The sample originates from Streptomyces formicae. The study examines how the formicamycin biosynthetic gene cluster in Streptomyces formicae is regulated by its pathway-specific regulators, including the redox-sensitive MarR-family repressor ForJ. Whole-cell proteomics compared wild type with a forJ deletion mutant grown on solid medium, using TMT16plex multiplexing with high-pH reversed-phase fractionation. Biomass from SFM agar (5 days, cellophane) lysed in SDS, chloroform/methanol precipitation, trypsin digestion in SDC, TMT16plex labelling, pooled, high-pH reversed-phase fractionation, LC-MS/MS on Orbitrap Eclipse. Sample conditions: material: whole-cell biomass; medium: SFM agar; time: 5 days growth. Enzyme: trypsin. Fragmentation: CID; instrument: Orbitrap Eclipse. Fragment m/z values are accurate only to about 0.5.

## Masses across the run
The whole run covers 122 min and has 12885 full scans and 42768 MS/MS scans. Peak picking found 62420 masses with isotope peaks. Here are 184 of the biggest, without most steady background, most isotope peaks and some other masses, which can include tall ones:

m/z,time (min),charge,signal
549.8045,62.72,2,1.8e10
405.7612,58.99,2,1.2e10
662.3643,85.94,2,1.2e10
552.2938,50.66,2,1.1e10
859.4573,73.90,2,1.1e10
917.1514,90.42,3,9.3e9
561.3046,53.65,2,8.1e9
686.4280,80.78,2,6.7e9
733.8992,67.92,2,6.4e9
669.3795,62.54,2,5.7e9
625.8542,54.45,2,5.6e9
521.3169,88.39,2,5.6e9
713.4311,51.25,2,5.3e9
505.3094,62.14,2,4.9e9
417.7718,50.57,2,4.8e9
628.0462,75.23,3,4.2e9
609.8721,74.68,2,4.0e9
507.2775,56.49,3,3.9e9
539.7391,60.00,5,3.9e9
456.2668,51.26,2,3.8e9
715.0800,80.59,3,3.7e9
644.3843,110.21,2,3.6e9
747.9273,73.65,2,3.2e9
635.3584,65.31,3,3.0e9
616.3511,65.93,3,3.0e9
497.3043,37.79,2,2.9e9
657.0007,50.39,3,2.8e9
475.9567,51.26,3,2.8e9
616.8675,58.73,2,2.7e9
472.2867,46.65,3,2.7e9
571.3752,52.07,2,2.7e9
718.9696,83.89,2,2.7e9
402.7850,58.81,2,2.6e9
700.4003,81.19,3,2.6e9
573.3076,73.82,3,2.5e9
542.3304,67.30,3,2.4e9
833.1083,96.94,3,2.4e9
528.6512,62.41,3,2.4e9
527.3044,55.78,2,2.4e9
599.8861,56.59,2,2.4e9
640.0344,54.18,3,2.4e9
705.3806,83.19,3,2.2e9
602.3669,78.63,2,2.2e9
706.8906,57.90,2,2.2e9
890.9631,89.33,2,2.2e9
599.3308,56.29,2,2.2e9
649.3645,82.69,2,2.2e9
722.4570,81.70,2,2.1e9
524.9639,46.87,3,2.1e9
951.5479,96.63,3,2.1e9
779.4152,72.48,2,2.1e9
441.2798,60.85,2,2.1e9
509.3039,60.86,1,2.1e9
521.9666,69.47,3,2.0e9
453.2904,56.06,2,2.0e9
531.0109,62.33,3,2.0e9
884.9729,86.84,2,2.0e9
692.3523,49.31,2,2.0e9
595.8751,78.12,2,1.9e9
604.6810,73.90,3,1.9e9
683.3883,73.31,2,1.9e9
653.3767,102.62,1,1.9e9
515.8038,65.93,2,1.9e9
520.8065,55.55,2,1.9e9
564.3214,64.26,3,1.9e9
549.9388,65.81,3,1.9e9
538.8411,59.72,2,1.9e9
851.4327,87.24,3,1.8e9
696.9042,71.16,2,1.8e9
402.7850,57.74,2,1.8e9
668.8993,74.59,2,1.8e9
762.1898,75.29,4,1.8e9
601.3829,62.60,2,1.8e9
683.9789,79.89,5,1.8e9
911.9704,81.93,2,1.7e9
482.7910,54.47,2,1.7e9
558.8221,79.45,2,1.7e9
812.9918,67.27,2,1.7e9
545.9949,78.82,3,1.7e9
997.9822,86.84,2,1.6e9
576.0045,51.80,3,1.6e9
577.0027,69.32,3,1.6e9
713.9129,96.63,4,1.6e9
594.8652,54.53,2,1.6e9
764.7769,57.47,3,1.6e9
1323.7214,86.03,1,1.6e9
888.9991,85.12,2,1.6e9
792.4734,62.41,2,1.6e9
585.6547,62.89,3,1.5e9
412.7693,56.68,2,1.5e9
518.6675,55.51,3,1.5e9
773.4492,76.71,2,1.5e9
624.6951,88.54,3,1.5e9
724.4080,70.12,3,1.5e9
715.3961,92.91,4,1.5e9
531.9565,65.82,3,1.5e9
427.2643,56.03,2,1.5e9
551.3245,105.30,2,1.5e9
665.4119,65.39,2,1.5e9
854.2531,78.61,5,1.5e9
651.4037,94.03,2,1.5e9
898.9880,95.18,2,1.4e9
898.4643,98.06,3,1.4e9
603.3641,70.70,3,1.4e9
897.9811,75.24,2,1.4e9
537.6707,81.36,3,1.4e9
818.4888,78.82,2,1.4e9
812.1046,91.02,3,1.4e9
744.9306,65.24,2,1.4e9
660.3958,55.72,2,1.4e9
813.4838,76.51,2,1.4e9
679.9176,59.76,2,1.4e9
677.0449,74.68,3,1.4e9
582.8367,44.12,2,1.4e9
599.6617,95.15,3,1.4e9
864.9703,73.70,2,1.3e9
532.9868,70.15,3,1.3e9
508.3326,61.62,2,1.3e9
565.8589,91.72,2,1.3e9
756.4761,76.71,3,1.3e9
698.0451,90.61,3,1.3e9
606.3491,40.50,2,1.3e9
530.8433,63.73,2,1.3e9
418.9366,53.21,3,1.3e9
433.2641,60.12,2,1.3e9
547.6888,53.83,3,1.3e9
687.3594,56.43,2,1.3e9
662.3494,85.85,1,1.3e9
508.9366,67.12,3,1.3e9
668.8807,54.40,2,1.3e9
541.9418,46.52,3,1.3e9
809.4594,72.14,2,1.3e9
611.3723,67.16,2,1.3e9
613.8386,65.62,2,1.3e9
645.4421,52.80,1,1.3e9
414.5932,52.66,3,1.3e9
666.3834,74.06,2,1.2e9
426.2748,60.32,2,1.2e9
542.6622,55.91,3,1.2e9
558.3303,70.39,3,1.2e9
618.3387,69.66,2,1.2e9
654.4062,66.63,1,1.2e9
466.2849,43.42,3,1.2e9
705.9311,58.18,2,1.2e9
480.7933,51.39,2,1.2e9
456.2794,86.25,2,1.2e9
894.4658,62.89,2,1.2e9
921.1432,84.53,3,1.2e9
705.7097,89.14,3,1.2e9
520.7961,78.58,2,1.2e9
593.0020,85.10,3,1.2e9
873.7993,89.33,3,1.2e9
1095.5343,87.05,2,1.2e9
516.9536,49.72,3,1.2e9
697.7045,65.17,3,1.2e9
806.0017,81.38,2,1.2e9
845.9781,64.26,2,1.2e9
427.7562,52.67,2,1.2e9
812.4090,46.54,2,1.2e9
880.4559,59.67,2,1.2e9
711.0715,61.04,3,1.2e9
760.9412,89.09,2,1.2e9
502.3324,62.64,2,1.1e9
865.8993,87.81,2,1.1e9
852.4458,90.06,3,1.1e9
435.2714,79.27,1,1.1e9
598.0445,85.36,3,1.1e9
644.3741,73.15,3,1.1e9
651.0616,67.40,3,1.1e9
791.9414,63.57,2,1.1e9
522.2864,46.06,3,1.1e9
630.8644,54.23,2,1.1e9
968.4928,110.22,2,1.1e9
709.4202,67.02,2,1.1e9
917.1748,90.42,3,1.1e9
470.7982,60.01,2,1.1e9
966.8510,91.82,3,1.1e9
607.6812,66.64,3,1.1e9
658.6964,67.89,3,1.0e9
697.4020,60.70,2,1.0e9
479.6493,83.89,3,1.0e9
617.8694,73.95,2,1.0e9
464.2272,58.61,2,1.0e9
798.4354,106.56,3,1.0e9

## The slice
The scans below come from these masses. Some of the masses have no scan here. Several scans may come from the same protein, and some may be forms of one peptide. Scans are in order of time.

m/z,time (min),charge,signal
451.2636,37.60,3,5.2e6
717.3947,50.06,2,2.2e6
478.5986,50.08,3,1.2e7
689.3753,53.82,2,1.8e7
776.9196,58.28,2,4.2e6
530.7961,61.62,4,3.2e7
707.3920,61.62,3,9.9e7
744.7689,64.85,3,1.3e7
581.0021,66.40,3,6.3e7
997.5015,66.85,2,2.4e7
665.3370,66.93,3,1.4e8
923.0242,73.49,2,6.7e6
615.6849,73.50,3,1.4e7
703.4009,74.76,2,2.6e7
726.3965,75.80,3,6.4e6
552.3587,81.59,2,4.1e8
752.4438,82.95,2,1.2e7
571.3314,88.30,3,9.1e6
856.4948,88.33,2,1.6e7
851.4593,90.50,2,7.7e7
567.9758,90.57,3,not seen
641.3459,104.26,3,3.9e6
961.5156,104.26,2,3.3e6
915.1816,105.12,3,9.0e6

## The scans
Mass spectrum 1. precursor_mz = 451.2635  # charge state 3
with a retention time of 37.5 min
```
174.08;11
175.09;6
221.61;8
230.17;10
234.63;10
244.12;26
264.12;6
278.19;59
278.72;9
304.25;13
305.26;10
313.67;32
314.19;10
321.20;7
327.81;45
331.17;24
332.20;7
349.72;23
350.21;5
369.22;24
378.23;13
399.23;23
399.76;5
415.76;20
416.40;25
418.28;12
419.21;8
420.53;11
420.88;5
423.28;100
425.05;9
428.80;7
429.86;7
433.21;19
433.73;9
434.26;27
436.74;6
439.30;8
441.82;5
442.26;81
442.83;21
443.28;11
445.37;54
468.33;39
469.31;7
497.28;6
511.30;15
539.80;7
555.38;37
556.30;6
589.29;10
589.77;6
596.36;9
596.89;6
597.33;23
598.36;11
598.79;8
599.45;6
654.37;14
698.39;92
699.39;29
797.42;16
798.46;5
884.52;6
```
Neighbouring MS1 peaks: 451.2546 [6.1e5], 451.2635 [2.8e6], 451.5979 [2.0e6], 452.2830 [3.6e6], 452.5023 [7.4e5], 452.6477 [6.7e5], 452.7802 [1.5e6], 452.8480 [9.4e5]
Top candidate: (+304.21)-HLVTEHGVR
Reliability: confident
Competing matches: -
Protein: Malonyl CoA-acyl carrier protein transacylase (KY5_7334, A0A291QLB3)
Fragment annotation: 698.39 (y6); 442.26 (b1); 278.19 (b2++); 445.37 (precursor-H2O+++); 327.81 (b3++); 468.33 (y4); 555.38 (b2); 699.39 (y6 isotope); 331.17 (y3); 369.22 (b4-H2O++); 349.72 (y6++); 399.23 (y7++); 597.33 (y5); 442.83 (b5++); 797.42 (y7); 511.30 (b6++); 654.37 (b3); 378.23 (b4++); 598.36 (y5 isotope); 234.63 (y4++); 589.29 (b8++); 314.19 (y3-NH3); 433.73 (b5-H2O++); 221.61 (b1++); 539.80 (b7++); 469.31 (y4 isotope); 556.30 (b2 isotope); 884.52 (b5); 798.46 (y7 isotope)

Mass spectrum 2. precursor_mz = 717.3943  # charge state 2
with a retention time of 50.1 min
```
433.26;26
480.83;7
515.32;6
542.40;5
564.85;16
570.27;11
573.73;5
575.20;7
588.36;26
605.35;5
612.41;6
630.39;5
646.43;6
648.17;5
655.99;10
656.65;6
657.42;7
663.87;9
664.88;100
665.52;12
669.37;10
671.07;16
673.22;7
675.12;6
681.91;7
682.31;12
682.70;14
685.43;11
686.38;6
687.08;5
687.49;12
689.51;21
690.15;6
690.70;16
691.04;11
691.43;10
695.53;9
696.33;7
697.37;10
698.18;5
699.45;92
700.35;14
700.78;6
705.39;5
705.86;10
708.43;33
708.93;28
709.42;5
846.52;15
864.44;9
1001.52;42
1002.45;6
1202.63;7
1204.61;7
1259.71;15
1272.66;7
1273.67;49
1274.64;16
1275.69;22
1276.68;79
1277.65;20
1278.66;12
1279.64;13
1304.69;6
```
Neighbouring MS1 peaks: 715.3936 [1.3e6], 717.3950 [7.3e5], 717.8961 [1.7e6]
Top candidate: (+304.21)-QHFENSVLR
Reliability: confident
Competing matches: -
Protein: HTH-type transcriptional regulator ywaE (KY5_2593c, A0A291Q7B4)
Fragment annotation: 699.45 (b3-H2O); 1001.52 (y8); 708.43 (precursor-H2O++); 588.36 (y5); 433.26 (b1); 689.51 (a3); 1259.71 (b8); 846.52 (b4); 570.27 (b2); 864.44 (y7); 1002.45 (y8 isotope); 630.39 (b8++); 542.40 (a2)

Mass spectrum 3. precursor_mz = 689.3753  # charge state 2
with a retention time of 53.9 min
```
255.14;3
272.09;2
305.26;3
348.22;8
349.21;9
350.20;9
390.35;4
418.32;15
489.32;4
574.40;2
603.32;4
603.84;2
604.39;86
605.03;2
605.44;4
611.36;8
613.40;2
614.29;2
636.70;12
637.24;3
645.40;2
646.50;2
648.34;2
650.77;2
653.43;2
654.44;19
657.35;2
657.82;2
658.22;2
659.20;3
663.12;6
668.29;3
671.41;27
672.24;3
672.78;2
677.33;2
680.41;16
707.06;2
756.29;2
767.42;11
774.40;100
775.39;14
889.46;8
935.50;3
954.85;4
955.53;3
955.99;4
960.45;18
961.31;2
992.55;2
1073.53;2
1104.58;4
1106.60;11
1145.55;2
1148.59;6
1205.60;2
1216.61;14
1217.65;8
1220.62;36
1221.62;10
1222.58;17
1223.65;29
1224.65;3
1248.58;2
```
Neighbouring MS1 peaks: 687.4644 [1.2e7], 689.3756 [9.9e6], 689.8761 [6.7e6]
Top candidate: (+304.21)-LADYPAGNPR
Reliability: confident
Competing matches: -
Protein: Uncharacterized protein (KY5_2577, A0A291Q7X2)
Fragment annotation: 774.40 (y7); 604.39 (b3); 960.45 (y9); 680.41 (precursor-H2O++); 418.32 (b1); 775.39 (y7 isotope); 1106.60 (b8); 767.42 (b4); 611.36 (y6); 889.46 (y8); 489.32 (b2); 390.35 (a1); 935.50 (b6); 255.14 (y2-NH3); 272.09 (y2); 961.31 (y9 isotope); 992.55 (b7)

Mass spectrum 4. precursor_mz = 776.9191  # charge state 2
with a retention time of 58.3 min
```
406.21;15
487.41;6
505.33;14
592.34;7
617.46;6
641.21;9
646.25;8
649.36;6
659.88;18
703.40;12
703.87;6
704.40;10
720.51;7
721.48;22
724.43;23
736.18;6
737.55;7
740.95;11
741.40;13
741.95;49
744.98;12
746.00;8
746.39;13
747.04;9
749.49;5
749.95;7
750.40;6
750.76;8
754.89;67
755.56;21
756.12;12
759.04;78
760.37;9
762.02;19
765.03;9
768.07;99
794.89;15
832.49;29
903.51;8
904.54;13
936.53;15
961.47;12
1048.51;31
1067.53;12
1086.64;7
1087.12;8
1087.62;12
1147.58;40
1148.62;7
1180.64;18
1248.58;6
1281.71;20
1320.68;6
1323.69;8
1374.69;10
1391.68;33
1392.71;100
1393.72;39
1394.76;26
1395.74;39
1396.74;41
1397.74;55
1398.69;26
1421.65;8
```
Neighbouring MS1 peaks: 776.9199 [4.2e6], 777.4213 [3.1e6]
Top candidate: (+304.21)-TVSEGSAMLTPR
Reliability: confident
Competing matches: -
Protein: Regulatory protein, LuxR:Response regulator receiver (KY5_0642c, A0A291Q1P5)
Fragment annotation: 768.07 (precursor-H2O++); 1147.58 (y11); 1048.51 (y10); 832.49 (y8); 721.48 (b4); 1281.71 (b10); 1180.64 (b9); 406.21 (b1); 936.53 (b7); 505.33 (b2); 703.40 (b4-H2O); 1067.53 (b8); 961.47 (y9); 760.37 (b5-H2O); 592.34 (b3); 1148.62 (y11 isotope); 487.41 (b2-H2O); 617.46 (y5); 750.40 (a5)

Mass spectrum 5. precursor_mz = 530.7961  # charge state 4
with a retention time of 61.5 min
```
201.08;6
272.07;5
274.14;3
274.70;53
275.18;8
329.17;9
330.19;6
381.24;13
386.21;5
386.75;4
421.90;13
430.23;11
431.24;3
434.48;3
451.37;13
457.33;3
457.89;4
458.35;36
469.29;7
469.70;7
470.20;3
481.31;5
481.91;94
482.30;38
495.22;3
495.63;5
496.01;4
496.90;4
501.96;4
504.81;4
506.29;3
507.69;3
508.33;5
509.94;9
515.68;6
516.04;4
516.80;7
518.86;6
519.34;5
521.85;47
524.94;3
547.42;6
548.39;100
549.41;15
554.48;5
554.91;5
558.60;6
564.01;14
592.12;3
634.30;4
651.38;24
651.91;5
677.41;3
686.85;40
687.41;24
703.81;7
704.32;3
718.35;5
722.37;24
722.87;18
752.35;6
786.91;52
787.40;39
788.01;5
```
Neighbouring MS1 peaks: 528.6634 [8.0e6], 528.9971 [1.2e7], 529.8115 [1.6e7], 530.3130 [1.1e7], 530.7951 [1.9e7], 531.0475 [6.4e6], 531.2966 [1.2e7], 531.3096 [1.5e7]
Top candidate: (+304.21)-AHYPDAASLAAAEPK(+304.21)
Reliability: confident
Competing matches: -
Protein: Bis(5'-nucleosyl)-tetraphosphatase (Asymmetrical) (KY5_2664c, A0A291Q7T6)
Fragment annotation: 548.39 (y2); 274.70 (y2++); 786.91 (b13++); 686.85 (b11++); 722.37 (b12++); 651.38 (b10++); 549.41 (y2 isotope); 451.37 (y1); 677.41 (y3)

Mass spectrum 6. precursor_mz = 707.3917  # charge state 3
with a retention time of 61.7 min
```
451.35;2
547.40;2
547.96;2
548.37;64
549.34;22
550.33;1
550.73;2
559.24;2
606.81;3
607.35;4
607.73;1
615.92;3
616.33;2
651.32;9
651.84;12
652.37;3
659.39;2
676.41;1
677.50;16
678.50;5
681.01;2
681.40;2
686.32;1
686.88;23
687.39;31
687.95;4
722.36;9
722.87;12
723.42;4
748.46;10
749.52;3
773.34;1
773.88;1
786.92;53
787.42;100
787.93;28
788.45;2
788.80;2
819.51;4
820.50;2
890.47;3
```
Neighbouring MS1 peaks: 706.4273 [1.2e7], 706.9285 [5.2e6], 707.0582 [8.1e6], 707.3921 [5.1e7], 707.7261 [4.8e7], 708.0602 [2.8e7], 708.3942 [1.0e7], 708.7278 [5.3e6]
Same neutral mass as scan 5, at another charge and at about the same time. Recurring here: scan 5's b10++, b11++, b12++, b13++, y1, y2 and y3.
Top candidate: (+304.21)-AHYPDAASLAAAEPK(+304.21)
Reliability: confident
Competing matches: -
Protein: Bis(5'-nucleosyl)-tetraphosphatase (Asymmetrical) (KY5_2664c, A0A291Q7T6)
Fragment annotation: 548.37 (y2); 786.92 (b13++); 686.88 (b11++); 549.34 (y2 isotope); 677.50 (y3); 651.84 (b10++); 748.46 (y4); 722.36 (b12++); 678.50 (y3 isotope); 819.51 (y5); 749.52 (y4 isotope); 890.47 (y6); 615.92 (b9++); 606.81 (b9-H2O++); 451.35 (y1); 820.50 (y5 isotope)

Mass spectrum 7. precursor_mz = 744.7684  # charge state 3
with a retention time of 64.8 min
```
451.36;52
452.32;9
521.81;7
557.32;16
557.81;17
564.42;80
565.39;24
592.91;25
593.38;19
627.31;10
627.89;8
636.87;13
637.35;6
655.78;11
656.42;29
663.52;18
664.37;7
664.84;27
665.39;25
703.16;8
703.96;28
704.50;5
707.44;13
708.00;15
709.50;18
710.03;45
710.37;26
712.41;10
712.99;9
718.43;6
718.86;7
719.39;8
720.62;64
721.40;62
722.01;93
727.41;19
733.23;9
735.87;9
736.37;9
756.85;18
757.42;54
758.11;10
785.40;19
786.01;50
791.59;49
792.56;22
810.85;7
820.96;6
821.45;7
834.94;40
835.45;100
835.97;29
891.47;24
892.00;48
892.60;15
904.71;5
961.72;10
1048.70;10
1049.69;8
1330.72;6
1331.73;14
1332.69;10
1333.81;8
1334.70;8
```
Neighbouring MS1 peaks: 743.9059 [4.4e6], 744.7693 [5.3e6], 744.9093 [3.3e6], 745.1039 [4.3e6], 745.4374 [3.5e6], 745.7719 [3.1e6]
Top candidate: (+304.21)-SNIGHTQAASGIAGVIK(+304.21)
Reliability: confident
Competing matches: -
Protein: Malonyl CoA-acyl carrier protein transacylase (KY5_7334, A0A291QLB3)
Fragment annotation: 835.45 (b15++); 564.42 (y2); 720.62 (y4); 451.36 (y1); 791.59 (y5); 664.84 (b11++); 710.37 (y12++); 592.91 (b9++); 565.39 (y2 isotope); 891.47 (b16++); 792.56 (y5 isotope); 785.40 (b14++ or a5); 663.52 (y3); 756.85 (b13++); 557.32 (b8++); 1048.70 (y8); 961.72 (y7); 712.41 (b12-H2O++); 452.32 (y1 isotope); 1049.69 (y8 isotope); 664.37 (y3 isotope); 521.81 (b7++); 904.71 (y6)

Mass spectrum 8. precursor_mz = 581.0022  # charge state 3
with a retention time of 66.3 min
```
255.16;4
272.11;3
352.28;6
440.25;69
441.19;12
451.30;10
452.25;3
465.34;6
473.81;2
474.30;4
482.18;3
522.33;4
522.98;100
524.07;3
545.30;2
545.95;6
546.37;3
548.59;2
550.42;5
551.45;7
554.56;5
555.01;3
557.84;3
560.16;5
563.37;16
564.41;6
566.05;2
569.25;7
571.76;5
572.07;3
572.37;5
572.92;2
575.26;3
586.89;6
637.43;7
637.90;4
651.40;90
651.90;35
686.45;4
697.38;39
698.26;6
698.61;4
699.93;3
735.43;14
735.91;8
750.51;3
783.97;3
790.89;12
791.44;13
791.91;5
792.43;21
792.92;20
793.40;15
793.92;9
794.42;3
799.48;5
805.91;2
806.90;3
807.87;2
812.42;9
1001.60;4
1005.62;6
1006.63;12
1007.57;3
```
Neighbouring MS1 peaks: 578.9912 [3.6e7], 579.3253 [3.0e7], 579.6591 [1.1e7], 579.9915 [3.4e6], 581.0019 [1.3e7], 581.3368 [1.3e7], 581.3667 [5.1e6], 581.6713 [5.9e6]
Top candidate: (+304.21)-RLELLDGAEPAPR
Reliability: confident
Competing matches: -
Protein: HTH-type transcriptional regulator ywaE (KY5_2593c, A0A291Q7B4)
Fragment annotation: 522.98 (b6++); 651.40 (b9++); 440.25 (y4); 697.38 (y7); 735.43 (b11++); 441.19 (y4 isotope); 812.42 (y8); 569.25 (y5); 586.89 (b8++); 698.26 (y7 isotope); 686.45 (b3-NH3); 699.93 (b10++); 783.97 (b12++); 546.37 (a2); 272.11 (y2)

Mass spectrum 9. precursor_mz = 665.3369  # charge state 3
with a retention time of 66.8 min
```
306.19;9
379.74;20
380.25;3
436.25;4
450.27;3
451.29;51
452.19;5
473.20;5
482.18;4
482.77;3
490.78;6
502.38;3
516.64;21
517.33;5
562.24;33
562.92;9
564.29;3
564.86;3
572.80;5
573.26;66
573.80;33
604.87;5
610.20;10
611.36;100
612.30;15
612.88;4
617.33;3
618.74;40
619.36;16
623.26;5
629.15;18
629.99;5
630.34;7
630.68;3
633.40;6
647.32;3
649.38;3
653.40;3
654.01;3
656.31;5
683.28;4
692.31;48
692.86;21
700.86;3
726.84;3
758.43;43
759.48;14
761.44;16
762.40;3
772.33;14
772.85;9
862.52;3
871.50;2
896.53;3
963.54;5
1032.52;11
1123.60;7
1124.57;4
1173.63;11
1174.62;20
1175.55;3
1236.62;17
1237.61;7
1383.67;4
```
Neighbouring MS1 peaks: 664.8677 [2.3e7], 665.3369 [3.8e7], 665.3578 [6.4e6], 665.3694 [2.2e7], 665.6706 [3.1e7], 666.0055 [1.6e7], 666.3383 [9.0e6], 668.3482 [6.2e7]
Top candidate: (+304.21)-AGEAQSDC(+57.02)LFC(+57.02)K(+304.21)
Reliability: confident
Competing matches: -
Protein: Bis(5'-nucleosyl)-tetraphosphatase (Asymmetrical) (KY5_2664c, A0A291Q7T6)
Fragment annotation: 611.36 (y2); 451.29 (y1); 692.31 (b10++); 758.43 (y3); 618.74 (b9++); 562.24 (b8++ or b3); 573.80 (y6++); 516.64 (y5++); 379.74 (y3++); 1236.62 (b9); 761.44 (b5); 612.30 (y2 isotope); 772.33 (b11++ or y10-H2O++); 759.48 (y3 isotope); 306.19 (y2++); 1123.60 (b8); 1237.61 (b9 isotope); 633.40 (b4); 473.20 (b7-H2O++); 963.54 (b7); 452.19 (y1 isotope); 482.18 (b7++); 1383.67 (b10); 436.25 (y4++); 1124.57 (b8 isotope); 617.33 (y7++); 762.40 (b5 isotope); 564.86 (y6-H2O++); 871.50 (y4)

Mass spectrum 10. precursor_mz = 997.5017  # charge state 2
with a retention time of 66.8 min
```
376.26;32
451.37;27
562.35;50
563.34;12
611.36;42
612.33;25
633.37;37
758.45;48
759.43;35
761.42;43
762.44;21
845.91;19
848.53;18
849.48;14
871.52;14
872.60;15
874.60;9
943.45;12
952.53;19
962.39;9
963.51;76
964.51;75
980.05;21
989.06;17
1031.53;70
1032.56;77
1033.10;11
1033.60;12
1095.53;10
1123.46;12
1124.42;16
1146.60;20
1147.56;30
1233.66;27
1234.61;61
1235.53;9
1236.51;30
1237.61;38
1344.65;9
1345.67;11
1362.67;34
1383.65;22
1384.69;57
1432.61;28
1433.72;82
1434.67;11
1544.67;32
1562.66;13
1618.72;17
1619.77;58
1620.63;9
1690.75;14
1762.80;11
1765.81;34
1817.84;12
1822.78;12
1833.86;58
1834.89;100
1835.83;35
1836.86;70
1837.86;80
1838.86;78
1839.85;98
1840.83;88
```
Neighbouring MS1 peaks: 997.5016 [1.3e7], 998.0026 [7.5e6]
The same neutral mass as scan 9, at another charge and at about the same time. Shared peaks include scan 9's b7, b8, b9, b10, y1, y2, y3 and y4.
Top candidate: (+304.21)-AGEAQSDC(+57.02)LFC(+57.02)K(+304.21)
Reliability: confident
Competing matches: -
Protein: Bis(5'-nucleosyl)-tetraphosphatase (Asymmetrical) (KY5_2664c, A0A291Q7T6)
Fragment annotation: 963.51 (b7); 1031.53 (y5); 562.35 (b3); 758.45 (y3); 761.42 (b5); 611.36 (y2); 633.37 (b4); 376.26 (b1); 1236.51 (b9); 1432.61 (y9); 451.37 (y1); 1233.66 (y7); 1383.65 (b10); 762.44 (b5 isotope); 1146.60 (y6); 848.53 (b6); 1618.72 (y11); 871.52 (y4); 1123.46 (b8); 563.34 (b3 isotope); 1095.53 (a8); 1344.65 (y8-NH3)

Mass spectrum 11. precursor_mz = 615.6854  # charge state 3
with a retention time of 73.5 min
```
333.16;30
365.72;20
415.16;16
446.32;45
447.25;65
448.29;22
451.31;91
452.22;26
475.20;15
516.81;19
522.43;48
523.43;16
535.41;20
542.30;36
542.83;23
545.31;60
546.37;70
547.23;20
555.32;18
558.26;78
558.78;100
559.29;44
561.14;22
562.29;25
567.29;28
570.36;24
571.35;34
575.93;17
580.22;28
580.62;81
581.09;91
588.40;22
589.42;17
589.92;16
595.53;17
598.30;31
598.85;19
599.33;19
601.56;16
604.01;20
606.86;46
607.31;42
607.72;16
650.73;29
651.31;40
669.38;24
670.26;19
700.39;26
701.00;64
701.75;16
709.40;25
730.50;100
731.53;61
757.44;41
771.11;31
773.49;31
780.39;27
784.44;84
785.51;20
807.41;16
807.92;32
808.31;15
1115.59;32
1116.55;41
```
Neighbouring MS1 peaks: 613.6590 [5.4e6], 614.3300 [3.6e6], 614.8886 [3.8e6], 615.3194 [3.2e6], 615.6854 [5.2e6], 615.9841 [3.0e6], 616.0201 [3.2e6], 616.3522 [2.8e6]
Top candidate: (+304.21)-AAVALPDSDGVVLTGR
Reliability: confident
Competing matches: -
Protein: Malonyl CoA-acyl carrier protein transacylase (KY5_7334, A0A291QLB3)
Fragment annotation: 730.50 (b5); 558.78 (y11++); 546.37 (b3); 447.25 (b2); 731.53 (b5 isotope); 545.31 (y5); 446.32 (y4); 651.31 (b11++); 1115.59 (y11); 807.92 (b14++); 333.16 (y3); 448.29 (b2 isotope); 547.23 (b3 isotope); 601.56 (b10++)

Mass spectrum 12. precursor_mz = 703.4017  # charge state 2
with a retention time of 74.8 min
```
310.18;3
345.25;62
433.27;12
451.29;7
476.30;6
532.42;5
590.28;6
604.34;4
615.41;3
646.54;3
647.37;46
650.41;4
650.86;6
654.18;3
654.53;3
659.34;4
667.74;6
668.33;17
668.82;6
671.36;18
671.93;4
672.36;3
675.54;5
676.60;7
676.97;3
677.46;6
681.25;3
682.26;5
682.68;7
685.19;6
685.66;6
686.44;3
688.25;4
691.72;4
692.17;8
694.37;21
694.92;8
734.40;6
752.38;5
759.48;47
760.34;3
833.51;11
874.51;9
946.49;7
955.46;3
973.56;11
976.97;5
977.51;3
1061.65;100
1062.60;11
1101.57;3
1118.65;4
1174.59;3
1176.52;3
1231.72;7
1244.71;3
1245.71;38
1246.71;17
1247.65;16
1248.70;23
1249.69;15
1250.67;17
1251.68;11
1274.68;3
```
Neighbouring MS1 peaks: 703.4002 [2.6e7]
Top candidate: (+304.21)-QVDSVLDGLR
Reliability: confident
Competing matches: -
Protein: Malonyl CoA-acyl carrier protein transacylase (KY5_7334, A0A291QLB3)
Fragment annotation: 1061.65 (b7); 345.25 (y3); 759.48 (y7); 647.37 (b3); 694.37 (precursor-H2O++); 433.27 (b1); 973.56 (y9); 833.51 (b5); 1062.60 (b7 isotope); 874.51 (y8); 1231.72 (b9); 946.49 (b6); 734.40 (b4); 532.42 (b2); 1118.65 (b8); 760.34 (y7 isotope); 1101.57 (b8-NH3); 955.46 (y9-H2O)

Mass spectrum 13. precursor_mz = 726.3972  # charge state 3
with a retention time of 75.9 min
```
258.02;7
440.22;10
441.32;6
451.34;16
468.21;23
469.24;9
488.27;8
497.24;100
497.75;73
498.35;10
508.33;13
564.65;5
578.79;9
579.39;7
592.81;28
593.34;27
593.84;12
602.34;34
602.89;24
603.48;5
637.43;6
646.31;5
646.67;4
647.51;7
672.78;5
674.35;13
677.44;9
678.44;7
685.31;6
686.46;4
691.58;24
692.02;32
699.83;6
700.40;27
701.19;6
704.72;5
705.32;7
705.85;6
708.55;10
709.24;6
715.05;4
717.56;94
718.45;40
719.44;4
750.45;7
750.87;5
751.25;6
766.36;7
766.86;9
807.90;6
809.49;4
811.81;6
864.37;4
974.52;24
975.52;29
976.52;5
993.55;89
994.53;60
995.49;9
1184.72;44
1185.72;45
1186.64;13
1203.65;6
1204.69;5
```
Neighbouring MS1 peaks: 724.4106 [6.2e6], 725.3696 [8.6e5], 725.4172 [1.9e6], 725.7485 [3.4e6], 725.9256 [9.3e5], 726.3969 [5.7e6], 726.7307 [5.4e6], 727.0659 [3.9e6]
Top candidate: (+304.21)-DLLAPC(+57.02)PIPSGDEGK(+304.21)
Reliability: confident
Competing matches: -
Protein: Malonyl CoA-acyl carrier protein transacylase (KY5_7334, A0A291QLB3)
Fragment annotation: 497.24 (y7++); 717.56 (b4); 993.55 (y7); 994.53 (y7 isotope); 1184.72 (b8); 718.45 (b4 isotope); 602.34 (y9++); 975.52 (y7-H2O); 592.81 (b8++); 700.40 (b4-NH3); 974.52 (b6); 451.34 (y1); 508.33 (y2); 766.86 (y12++); 637.43 (y3); 1203.65 (y9); 646.31 (b3); 1204.69 (y9 isotope); 809.49 (y5)

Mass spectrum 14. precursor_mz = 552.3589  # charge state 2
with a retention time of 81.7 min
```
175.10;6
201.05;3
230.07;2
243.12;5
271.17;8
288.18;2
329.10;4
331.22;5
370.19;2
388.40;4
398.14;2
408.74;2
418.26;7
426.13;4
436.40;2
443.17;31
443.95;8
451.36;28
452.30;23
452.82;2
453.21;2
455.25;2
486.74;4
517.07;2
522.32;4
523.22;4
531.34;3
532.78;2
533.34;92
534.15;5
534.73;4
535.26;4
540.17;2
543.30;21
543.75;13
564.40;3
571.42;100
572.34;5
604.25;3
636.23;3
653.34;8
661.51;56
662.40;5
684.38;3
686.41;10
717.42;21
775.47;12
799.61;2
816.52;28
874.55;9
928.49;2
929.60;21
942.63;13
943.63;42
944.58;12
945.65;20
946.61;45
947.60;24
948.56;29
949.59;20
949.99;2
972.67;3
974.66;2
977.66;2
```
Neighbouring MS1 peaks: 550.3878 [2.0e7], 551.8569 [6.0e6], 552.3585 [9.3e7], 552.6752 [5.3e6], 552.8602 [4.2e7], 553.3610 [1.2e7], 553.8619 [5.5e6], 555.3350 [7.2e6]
Top candidate: (+304.21)-LDALVLR
Reliability: fairly confident
Competing matches: -
Protein: Malonyl CoA-acyl carrier protein transacylase (KY5_7334, A0A291QLB3)
Fragment annotation: 571.42 (y5); 533.34 (b2); 816.52 (b5); 543.30 (precursor-H2O++); 717.42 (b4); 929.60 (b6); 686.41 (y6); 271.17 (y2-NH3); 418.26 (b1); 175.10 (y1); 572.34 (y5 isotope); 534.15 (b2 isotope); 604.25 (b3); 370.19 (y3-NH3); 288.18 (y2)

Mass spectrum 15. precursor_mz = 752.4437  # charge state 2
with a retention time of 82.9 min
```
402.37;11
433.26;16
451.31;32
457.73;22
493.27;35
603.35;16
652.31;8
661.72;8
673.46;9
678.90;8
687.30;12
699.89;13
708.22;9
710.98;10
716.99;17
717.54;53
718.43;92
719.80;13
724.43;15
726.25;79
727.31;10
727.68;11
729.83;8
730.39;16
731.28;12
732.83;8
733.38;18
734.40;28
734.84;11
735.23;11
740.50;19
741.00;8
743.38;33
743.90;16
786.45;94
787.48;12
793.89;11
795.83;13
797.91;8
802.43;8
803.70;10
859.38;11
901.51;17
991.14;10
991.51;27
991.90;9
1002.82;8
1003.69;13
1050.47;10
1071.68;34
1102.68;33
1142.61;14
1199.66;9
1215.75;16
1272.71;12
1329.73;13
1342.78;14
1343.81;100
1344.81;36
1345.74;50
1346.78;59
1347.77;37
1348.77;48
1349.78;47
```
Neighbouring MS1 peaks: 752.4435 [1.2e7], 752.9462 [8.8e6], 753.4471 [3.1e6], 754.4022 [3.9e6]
Top candidate: (+304.21)-GAGIDLTAVIGGR
Reliability: confident
Competing matches: -
Protein: Malonyl CoA-acyl carrier protein transacylase (KY5_7334, A0A291QLB3)
Fragment annotation: 786.45 (y8); 718.43 (b5); 1071.68 (y11); 743.38 (precursor-H2O++); 1102.68 (b9); 451.31 (y9++); 901.51 (y9); 433.26 (b2); 1215.75 (b10); 603.35 (b4); 1142.61 (y12); 1329.73 (b12); 1003.69 (b8); 787.48 (y8 isotope); 1272.71 (b11); 402.37 (y4); 673.46 (y7)

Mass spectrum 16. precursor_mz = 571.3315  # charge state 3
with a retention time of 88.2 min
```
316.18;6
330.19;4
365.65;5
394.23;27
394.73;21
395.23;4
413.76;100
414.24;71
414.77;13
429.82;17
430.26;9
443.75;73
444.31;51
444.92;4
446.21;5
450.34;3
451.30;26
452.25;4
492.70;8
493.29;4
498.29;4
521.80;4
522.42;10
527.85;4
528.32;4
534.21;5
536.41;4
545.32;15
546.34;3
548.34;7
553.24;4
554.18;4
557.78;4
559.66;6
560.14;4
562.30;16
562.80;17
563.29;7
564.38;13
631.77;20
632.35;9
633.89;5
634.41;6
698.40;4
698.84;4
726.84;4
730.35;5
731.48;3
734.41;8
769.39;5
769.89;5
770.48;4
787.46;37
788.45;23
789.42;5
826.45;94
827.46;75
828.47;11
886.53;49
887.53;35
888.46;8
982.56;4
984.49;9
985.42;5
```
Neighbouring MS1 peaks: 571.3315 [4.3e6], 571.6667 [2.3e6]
Top candidate: (+304.21)-AWPAGVPALVEAAR
Reliability: confident
Competing matches: -
Protein: Malonyl CoA-acyl carrier protein transacylase (KY5_7334, A0A291QLB3)
Fragment annotation: 413.76 (y8++); 826.45 (y8); 443.75 (b6++); 886.53 (b6); 787.46 (b5); 887.53 (b6 isotope); 394.23 (b5++); 788.45 (b5 isotope); 562.30 (b2); 545.32 (y5); 492.70 (b7++); 734.41 (b12++); 446.21 (y4); 730.35 (b4); 633.89 (b10++); 698.40 (b11++); 982.56 (y10); 546.34 (y5 isotope)

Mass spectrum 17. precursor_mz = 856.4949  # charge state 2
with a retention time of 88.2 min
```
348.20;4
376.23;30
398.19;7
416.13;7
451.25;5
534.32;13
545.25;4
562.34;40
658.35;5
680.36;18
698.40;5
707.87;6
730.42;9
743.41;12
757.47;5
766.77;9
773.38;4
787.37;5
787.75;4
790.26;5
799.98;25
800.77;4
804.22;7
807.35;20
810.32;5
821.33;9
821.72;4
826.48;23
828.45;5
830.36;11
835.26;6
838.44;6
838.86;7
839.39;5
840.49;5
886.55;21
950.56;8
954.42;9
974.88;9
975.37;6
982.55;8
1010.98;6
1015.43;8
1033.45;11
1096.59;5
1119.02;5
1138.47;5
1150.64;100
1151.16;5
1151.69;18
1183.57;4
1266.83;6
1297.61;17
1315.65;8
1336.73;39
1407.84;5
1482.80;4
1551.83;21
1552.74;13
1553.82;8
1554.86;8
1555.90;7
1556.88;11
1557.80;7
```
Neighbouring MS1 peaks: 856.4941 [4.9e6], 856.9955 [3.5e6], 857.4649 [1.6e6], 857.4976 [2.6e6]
Same neutral mass as scan 16, at another charge and at about the same time. Recurring here: scan 16's b2, b4, b5, b6, y5, y8 and y10.
Top candidate: (+304.21)-AWPAGVPALVEAAR
Reliability: confident
Competing matches: -
Protein: Malonyl CoA-acyl carrier protein transacylase (KY5_7334, A0A291QLB3)
Fragment annotation: 1150.64 (y12); 562.34 (b2); 1336.73 (y13); 376.23 (b1); 826.48 (y8); 886.55 (b6); 534.32 (a2); 730.42 (b4); 982.55 (y10); 1266.83 (b10); 658.35 (y6); 787.37 (b5); 545.25 (y5); 348.20 (a1)

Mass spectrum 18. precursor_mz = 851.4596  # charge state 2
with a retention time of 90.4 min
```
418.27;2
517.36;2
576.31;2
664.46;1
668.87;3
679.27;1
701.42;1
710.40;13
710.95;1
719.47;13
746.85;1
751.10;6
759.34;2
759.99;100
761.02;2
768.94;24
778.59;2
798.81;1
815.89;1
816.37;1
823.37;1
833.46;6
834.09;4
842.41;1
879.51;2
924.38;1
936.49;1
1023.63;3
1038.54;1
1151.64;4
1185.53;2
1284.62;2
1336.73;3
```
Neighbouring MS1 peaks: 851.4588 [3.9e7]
Top candidate: (+304.21)-IVFNTGSGAGQTVF
Reliability: confident
Competing matches: -
Protein: Bis(5'-nucleosyl)-tetraphosphatase (Asymmetrical) (KY5_2664c, A0A291Q7T6)
Fragment annotation: 1151.64 (b9); 1336.73 (b11); 1023.63 (b7); 418.27 (b1); 517.36 (b2); 664.46 (b3)

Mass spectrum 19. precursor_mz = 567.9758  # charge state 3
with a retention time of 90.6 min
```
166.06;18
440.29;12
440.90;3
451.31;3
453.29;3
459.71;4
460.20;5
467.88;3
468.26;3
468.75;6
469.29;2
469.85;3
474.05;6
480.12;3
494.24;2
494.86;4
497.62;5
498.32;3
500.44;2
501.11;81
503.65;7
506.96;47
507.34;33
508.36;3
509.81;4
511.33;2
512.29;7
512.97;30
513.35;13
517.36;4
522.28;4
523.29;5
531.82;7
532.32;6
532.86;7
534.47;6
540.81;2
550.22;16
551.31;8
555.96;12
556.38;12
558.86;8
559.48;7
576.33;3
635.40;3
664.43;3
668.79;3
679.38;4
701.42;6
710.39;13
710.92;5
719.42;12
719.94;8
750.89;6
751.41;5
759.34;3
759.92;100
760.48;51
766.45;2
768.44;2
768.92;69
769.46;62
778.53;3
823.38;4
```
Top candidate: (+304.21)-IVFNTGSGAGQTVF
Reliability: fairly confident
Competing matches: -
Protein: Bis(5'-nucleosyl)-tetraphosphatase (Asymmetrical) (KY5_2664c, A0A291Q7T6)
Fragment annotation: 759.92 (b13-H2O++); 768.92 (b13++); 166.06 (y1); 710.39 (b12-H2O++); 440.29 (b5++); 719.42 (b12++); 679.38 (y7); 517.36 (b2); 823.38 (y9); 778.53 (b4); 664.43 (b3); 494.24 (y4); 766.45 (y8)

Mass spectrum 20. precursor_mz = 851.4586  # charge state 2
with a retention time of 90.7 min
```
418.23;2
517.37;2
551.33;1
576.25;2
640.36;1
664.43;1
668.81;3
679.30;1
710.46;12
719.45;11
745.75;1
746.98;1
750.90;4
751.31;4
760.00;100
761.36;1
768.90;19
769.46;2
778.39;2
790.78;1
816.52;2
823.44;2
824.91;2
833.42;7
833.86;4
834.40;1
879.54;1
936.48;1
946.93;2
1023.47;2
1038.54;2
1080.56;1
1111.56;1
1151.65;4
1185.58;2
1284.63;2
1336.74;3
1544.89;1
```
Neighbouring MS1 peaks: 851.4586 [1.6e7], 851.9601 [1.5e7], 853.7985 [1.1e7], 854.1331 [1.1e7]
Same precursor as scan 18 and at about the same time. Shared peaks include scan 18's b1, b2, b3, b9 and b11.
Top candidate: (+304.21)-IVFNTGSGAGQTVF
Reliability: confident
Competing matches: -
Protein: Bis(5'-nucleosyl)-tetraphosphatase (Asymmetrical) (KY5_2664c, A0A291Q7T6)
Fragment annotation: 1151.65 (b9); 1336.74 (b11); 778.39 (b4); 1185.58 (y12); 1284.63 (y13); 418.23 (b1); 517.37 (b2); 879.54 (b5); 551.33 (y5); 1080.56 (b8); 664.43 (b3)

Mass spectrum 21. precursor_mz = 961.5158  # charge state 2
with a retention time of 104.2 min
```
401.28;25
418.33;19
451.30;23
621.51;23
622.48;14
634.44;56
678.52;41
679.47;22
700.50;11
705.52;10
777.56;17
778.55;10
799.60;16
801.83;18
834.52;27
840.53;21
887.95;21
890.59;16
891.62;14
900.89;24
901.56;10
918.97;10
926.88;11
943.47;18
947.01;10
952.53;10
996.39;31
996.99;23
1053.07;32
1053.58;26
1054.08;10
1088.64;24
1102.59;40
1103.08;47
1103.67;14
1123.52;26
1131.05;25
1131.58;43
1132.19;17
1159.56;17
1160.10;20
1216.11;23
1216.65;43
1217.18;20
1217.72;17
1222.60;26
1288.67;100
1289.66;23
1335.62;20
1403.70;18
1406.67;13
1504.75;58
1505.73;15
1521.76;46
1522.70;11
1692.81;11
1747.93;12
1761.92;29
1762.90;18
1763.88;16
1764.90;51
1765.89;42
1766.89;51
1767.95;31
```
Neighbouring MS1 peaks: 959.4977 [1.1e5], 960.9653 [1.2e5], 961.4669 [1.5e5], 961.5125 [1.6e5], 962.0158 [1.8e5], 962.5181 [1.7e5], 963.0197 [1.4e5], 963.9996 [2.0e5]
Top candidate: (+304.21)-LTDAEC(+57.02)EVLADLLR
Reliability: confident
Competing matches: -
Protein: HTH-type transcriptional regulator ywaE (KY5_2593c, A0A291Q7B4)
Fragment annotation: 1288.67 (y11); 1504.75 (y13); 634.44 (b3); 1521.76 (b11); 834.52 (b5); 1123.52 (b7); 1222.60 (b8); 401.28 (y3); 1088.64 (y9); 1289.66 (y11 isotope); 1335.62 (b9); 418.33 (b1); 1403.70 (y12); 799.60 (y7); 1505.73 (y13 isotope); 1406.67 (b10); 1747.93 (b13); 700.50 (y6); 1522.70 (b11 isotope); 952.53 (precursor-H2O++); 705.52 (b4)

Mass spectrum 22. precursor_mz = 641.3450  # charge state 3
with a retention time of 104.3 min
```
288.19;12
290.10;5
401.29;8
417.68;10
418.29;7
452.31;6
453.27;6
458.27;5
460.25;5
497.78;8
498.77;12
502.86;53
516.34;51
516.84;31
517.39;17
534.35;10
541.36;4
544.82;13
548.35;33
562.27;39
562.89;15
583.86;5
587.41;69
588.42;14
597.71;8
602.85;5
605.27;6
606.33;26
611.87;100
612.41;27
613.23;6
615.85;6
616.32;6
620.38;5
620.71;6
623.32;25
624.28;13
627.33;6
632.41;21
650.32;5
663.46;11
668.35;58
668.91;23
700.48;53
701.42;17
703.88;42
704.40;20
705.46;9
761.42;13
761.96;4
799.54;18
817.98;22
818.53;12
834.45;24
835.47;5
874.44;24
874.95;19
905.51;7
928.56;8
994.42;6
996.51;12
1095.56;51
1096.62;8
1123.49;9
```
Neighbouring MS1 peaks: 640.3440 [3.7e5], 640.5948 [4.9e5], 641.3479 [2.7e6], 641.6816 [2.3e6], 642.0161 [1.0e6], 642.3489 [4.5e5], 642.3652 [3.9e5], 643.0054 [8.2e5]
Same neutral mass as scan 21, in a different charge state and at about the same time. Shared peaks include that scan's b1, b5, b7, y3, y6 and y7.
Top candidate: (+304.21)-LTDAEC(+57.02)EVLADLLR
Reliability: confident
Competing matches: -
Protein: HTH-type transcriptional regulator ywaE (KY5_2593c, A0A291Q7B4)
Fragment annotation: 611.87 (b8++); 587.41 (y5); 668.35 (b9++); 700.48 (y6); 516.34 (y4); 703.88 (b10++); 562.27 (b7++); 606.33 (a3); 834.45 (b5); 874.44 (b13++); 817.98 (b12++); 799.54 (y7); 701.42 (y6 isotope); 588.42 (y5 isotope); 761.42 (b11++); 544.82 (y9++); 288.19 (y2); 1123.49 (b7); 928.56 (y8); 401.29 (y3); 418.29 (b1); 616.32 (b3-H2O); 994.42 (b6); 602.85 (b8-H2O++); 835.47 (b5 isotope)

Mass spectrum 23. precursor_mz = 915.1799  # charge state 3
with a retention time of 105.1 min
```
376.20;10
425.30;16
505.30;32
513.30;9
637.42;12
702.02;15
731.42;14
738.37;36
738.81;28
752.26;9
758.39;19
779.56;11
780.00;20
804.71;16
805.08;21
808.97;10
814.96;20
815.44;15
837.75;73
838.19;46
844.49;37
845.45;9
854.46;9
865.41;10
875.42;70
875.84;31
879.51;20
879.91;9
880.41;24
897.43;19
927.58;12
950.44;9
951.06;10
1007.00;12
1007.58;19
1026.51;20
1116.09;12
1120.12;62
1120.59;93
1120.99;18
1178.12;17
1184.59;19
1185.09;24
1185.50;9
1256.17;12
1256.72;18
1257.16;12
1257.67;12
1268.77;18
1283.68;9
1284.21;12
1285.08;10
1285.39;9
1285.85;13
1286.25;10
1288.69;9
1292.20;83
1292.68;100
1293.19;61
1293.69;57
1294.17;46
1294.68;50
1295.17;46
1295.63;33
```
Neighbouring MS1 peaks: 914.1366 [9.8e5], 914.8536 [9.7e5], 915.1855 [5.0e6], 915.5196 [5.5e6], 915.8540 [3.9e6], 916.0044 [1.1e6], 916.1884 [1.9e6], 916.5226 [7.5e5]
Top candidate: (+304.21)-AEPELPLVDVAYSLATTRPALGR
Reliability: fairly confident
Competing matches: -
Protein: Malonyl CoA-acyl carrier protein transacylase (KY5_7334, A0A291QLB3)
Fragment annotation: 1120.59 (y21++); 844.49 (b5); 738.37 (y14++); 505.30 (b2); 1185.09 (y22++); 1007.58 (y19++); 1268.77 (b9); 1256.72 (b21++); 731.42 (b4); 1116.09 (b18++); 376.20 (b1); 854.46 (y8-NH3); 513.30 (y5); 950.44 (y18++)

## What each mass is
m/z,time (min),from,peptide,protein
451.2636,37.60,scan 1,(+304.21)-HLVTEHGVR,Malonyl CoA-acyl carrier protein transacylase (A0A291QLB3)
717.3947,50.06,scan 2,(+304.21)-QHFENSVLR,HTH-type transcriptional regulator ywaE (A0A291Q7B4)
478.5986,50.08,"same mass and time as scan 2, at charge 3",(+304.21)-QHFENSVLR,HTH-type transcriptional regulator ywaE (A0A291Q7B4)
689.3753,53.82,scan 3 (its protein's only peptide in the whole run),(+304.21)-LADYPAGNPR,Uncharacterized protein (A0A291Q7X2) (rests on one peptide)
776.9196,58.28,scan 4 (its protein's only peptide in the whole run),(+304.21)-TVSEGSAMLTPR,"Regulatory protein, LuxR:Response regulator receiver (A0A291Q1P5) (rests on one peptide)"
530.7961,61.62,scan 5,(+304.21)-AHYPDAASLAAAEPK(+304.21),Bis(5'-nucleosyl)-tetraphosphatase (Asymmetrical) (A0A291Q7T6)
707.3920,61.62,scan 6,(+304.21)-AHYPDAASLAAAEPK(+304.21),Bis(5'-nucleosyl)-tetraphosphatase (Asymmetrical) (A0A291Q7T6)
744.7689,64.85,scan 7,(+304.21)-SNIGHTQAASGIAGVIK(+304.21),Malonyl CoA-acyl carrier protein transacylase (A0A291QLB3)
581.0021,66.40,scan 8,(+304.21)-RLELLDGAEPAPR,HTH-type transcriptional regulator ywaE (A0A291Q7B4)
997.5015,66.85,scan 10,(+304.21)-AGEAQSDC(+57.02)LFC(+57.02)K(+304.21),Bis(5'-nucleosyl)-tetraphosphatase (Asymmetrical) (A0A291Q7T6)
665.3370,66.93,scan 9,(+304.21)-AGEAQSDC(+57.02)LFC(+57.02)K(+304.21),Bis(5'-nucleosyl)-tetraphosphatase (Asymmetrical) (A0A291Q7T6)
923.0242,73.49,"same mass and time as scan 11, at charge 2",(+304.21)-AAVALPDSDGVVLTGR,Malonyl CoA-acyl carrier protein transacylase (A0A291QLB3)
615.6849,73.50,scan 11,(+304.21)-AAVALPDSDGVVLTGR,Malonyl CoA-acyl carrier protein transacylase (A0A291QLB3)
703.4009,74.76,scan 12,(+304.21)-QVDSVLDGLR,Malonyl CoA-acyl carrier protein transacylase (A0A291QLB3)
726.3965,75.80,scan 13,(+304.21)-DLLAPC(+57.02)PIPSGDEGK(+304.21),Malonyl CoA-acyl carrier protein transacylase (A0A291QLB3)
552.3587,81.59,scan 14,(+304.21)-LDALVLR,Malonyl CoA-acyl carrier protein transacylase (A0A291QLB3)
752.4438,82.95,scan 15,(+304.21)-GAGIDLTAVIGGR,Malonyl CoA-acyl carrier protein transacylase (A0A291QLB3)
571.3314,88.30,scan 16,(+304.21)-AWPAGVPALVEAAR,Malonyl CoA-acyl carrier protein transacylase (A0A291QLB3)
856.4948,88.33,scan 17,(+304.21)-AWPAGVPALVEAAR,Malonyl CoA-acyl carrier protein transacylase (A0A291QLB3)
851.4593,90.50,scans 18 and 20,(+304.21)-IVFNTGSGAGQTVF,Bis(5'-nucleosyl)-tetraphosphatase (Asymmetrical) (A0A291Q7T6)
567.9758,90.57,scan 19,(+304.21)-IVFNTGSGAGQTVF,Bis(5'-nucleosyl)-tetraphosphatase (Asymmetrical) (A0A291Q7T6)
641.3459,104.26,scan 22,(+304.21)-LTDAEC(+57.02)EVLADLLR,HTH-type transcriptional regulator ywaE (A0A291Q7B4)
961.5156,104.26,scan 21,(+304.21)-LTDAEC(+57.02)EVLADLLR,HTH-type transcriptional regulator ywaE (A0A291Q7B4)
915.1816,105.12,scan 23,(+304.21)-AEPELPLVDVAYSLATTRPALGR,Malonyl CoA-acyl carrier protein transacylase (A0A291QLB3)

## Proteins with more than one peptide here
- Scans 1, 7, 11, 12, 13, 14, 15, 16, 17 and 23: 9 peptides of Malonyl CoA-acyl carrier protein transacylase (KY5_7334, A0A291QLB3). These scans cover residues 188-201, 243-265, 504-513, 2618-2634, 3114-3126, 3171-3186, 3498-3512, 3650-3658 and 3785-3791 of its 4067 residues.
- Scans 2, 8, 21 and 22: 3 peptides of HTH-type transcriptional regulator ywaE (KY5_2593c, A0A291Q7B4). These scans cover residues 43-51, 143-156 and 170-182 of its 192 residues.
- Scans 5, 6, 9, 10, 18, 19 and 20: 3 peptides of Bis(5'-nucleosyl)-tetraphosphatase (Asymmetrical) (KY5_2664c, A0A291Q7T6). These scans cover residues 2-13, 50-64 and 87-100 of its 117 residues.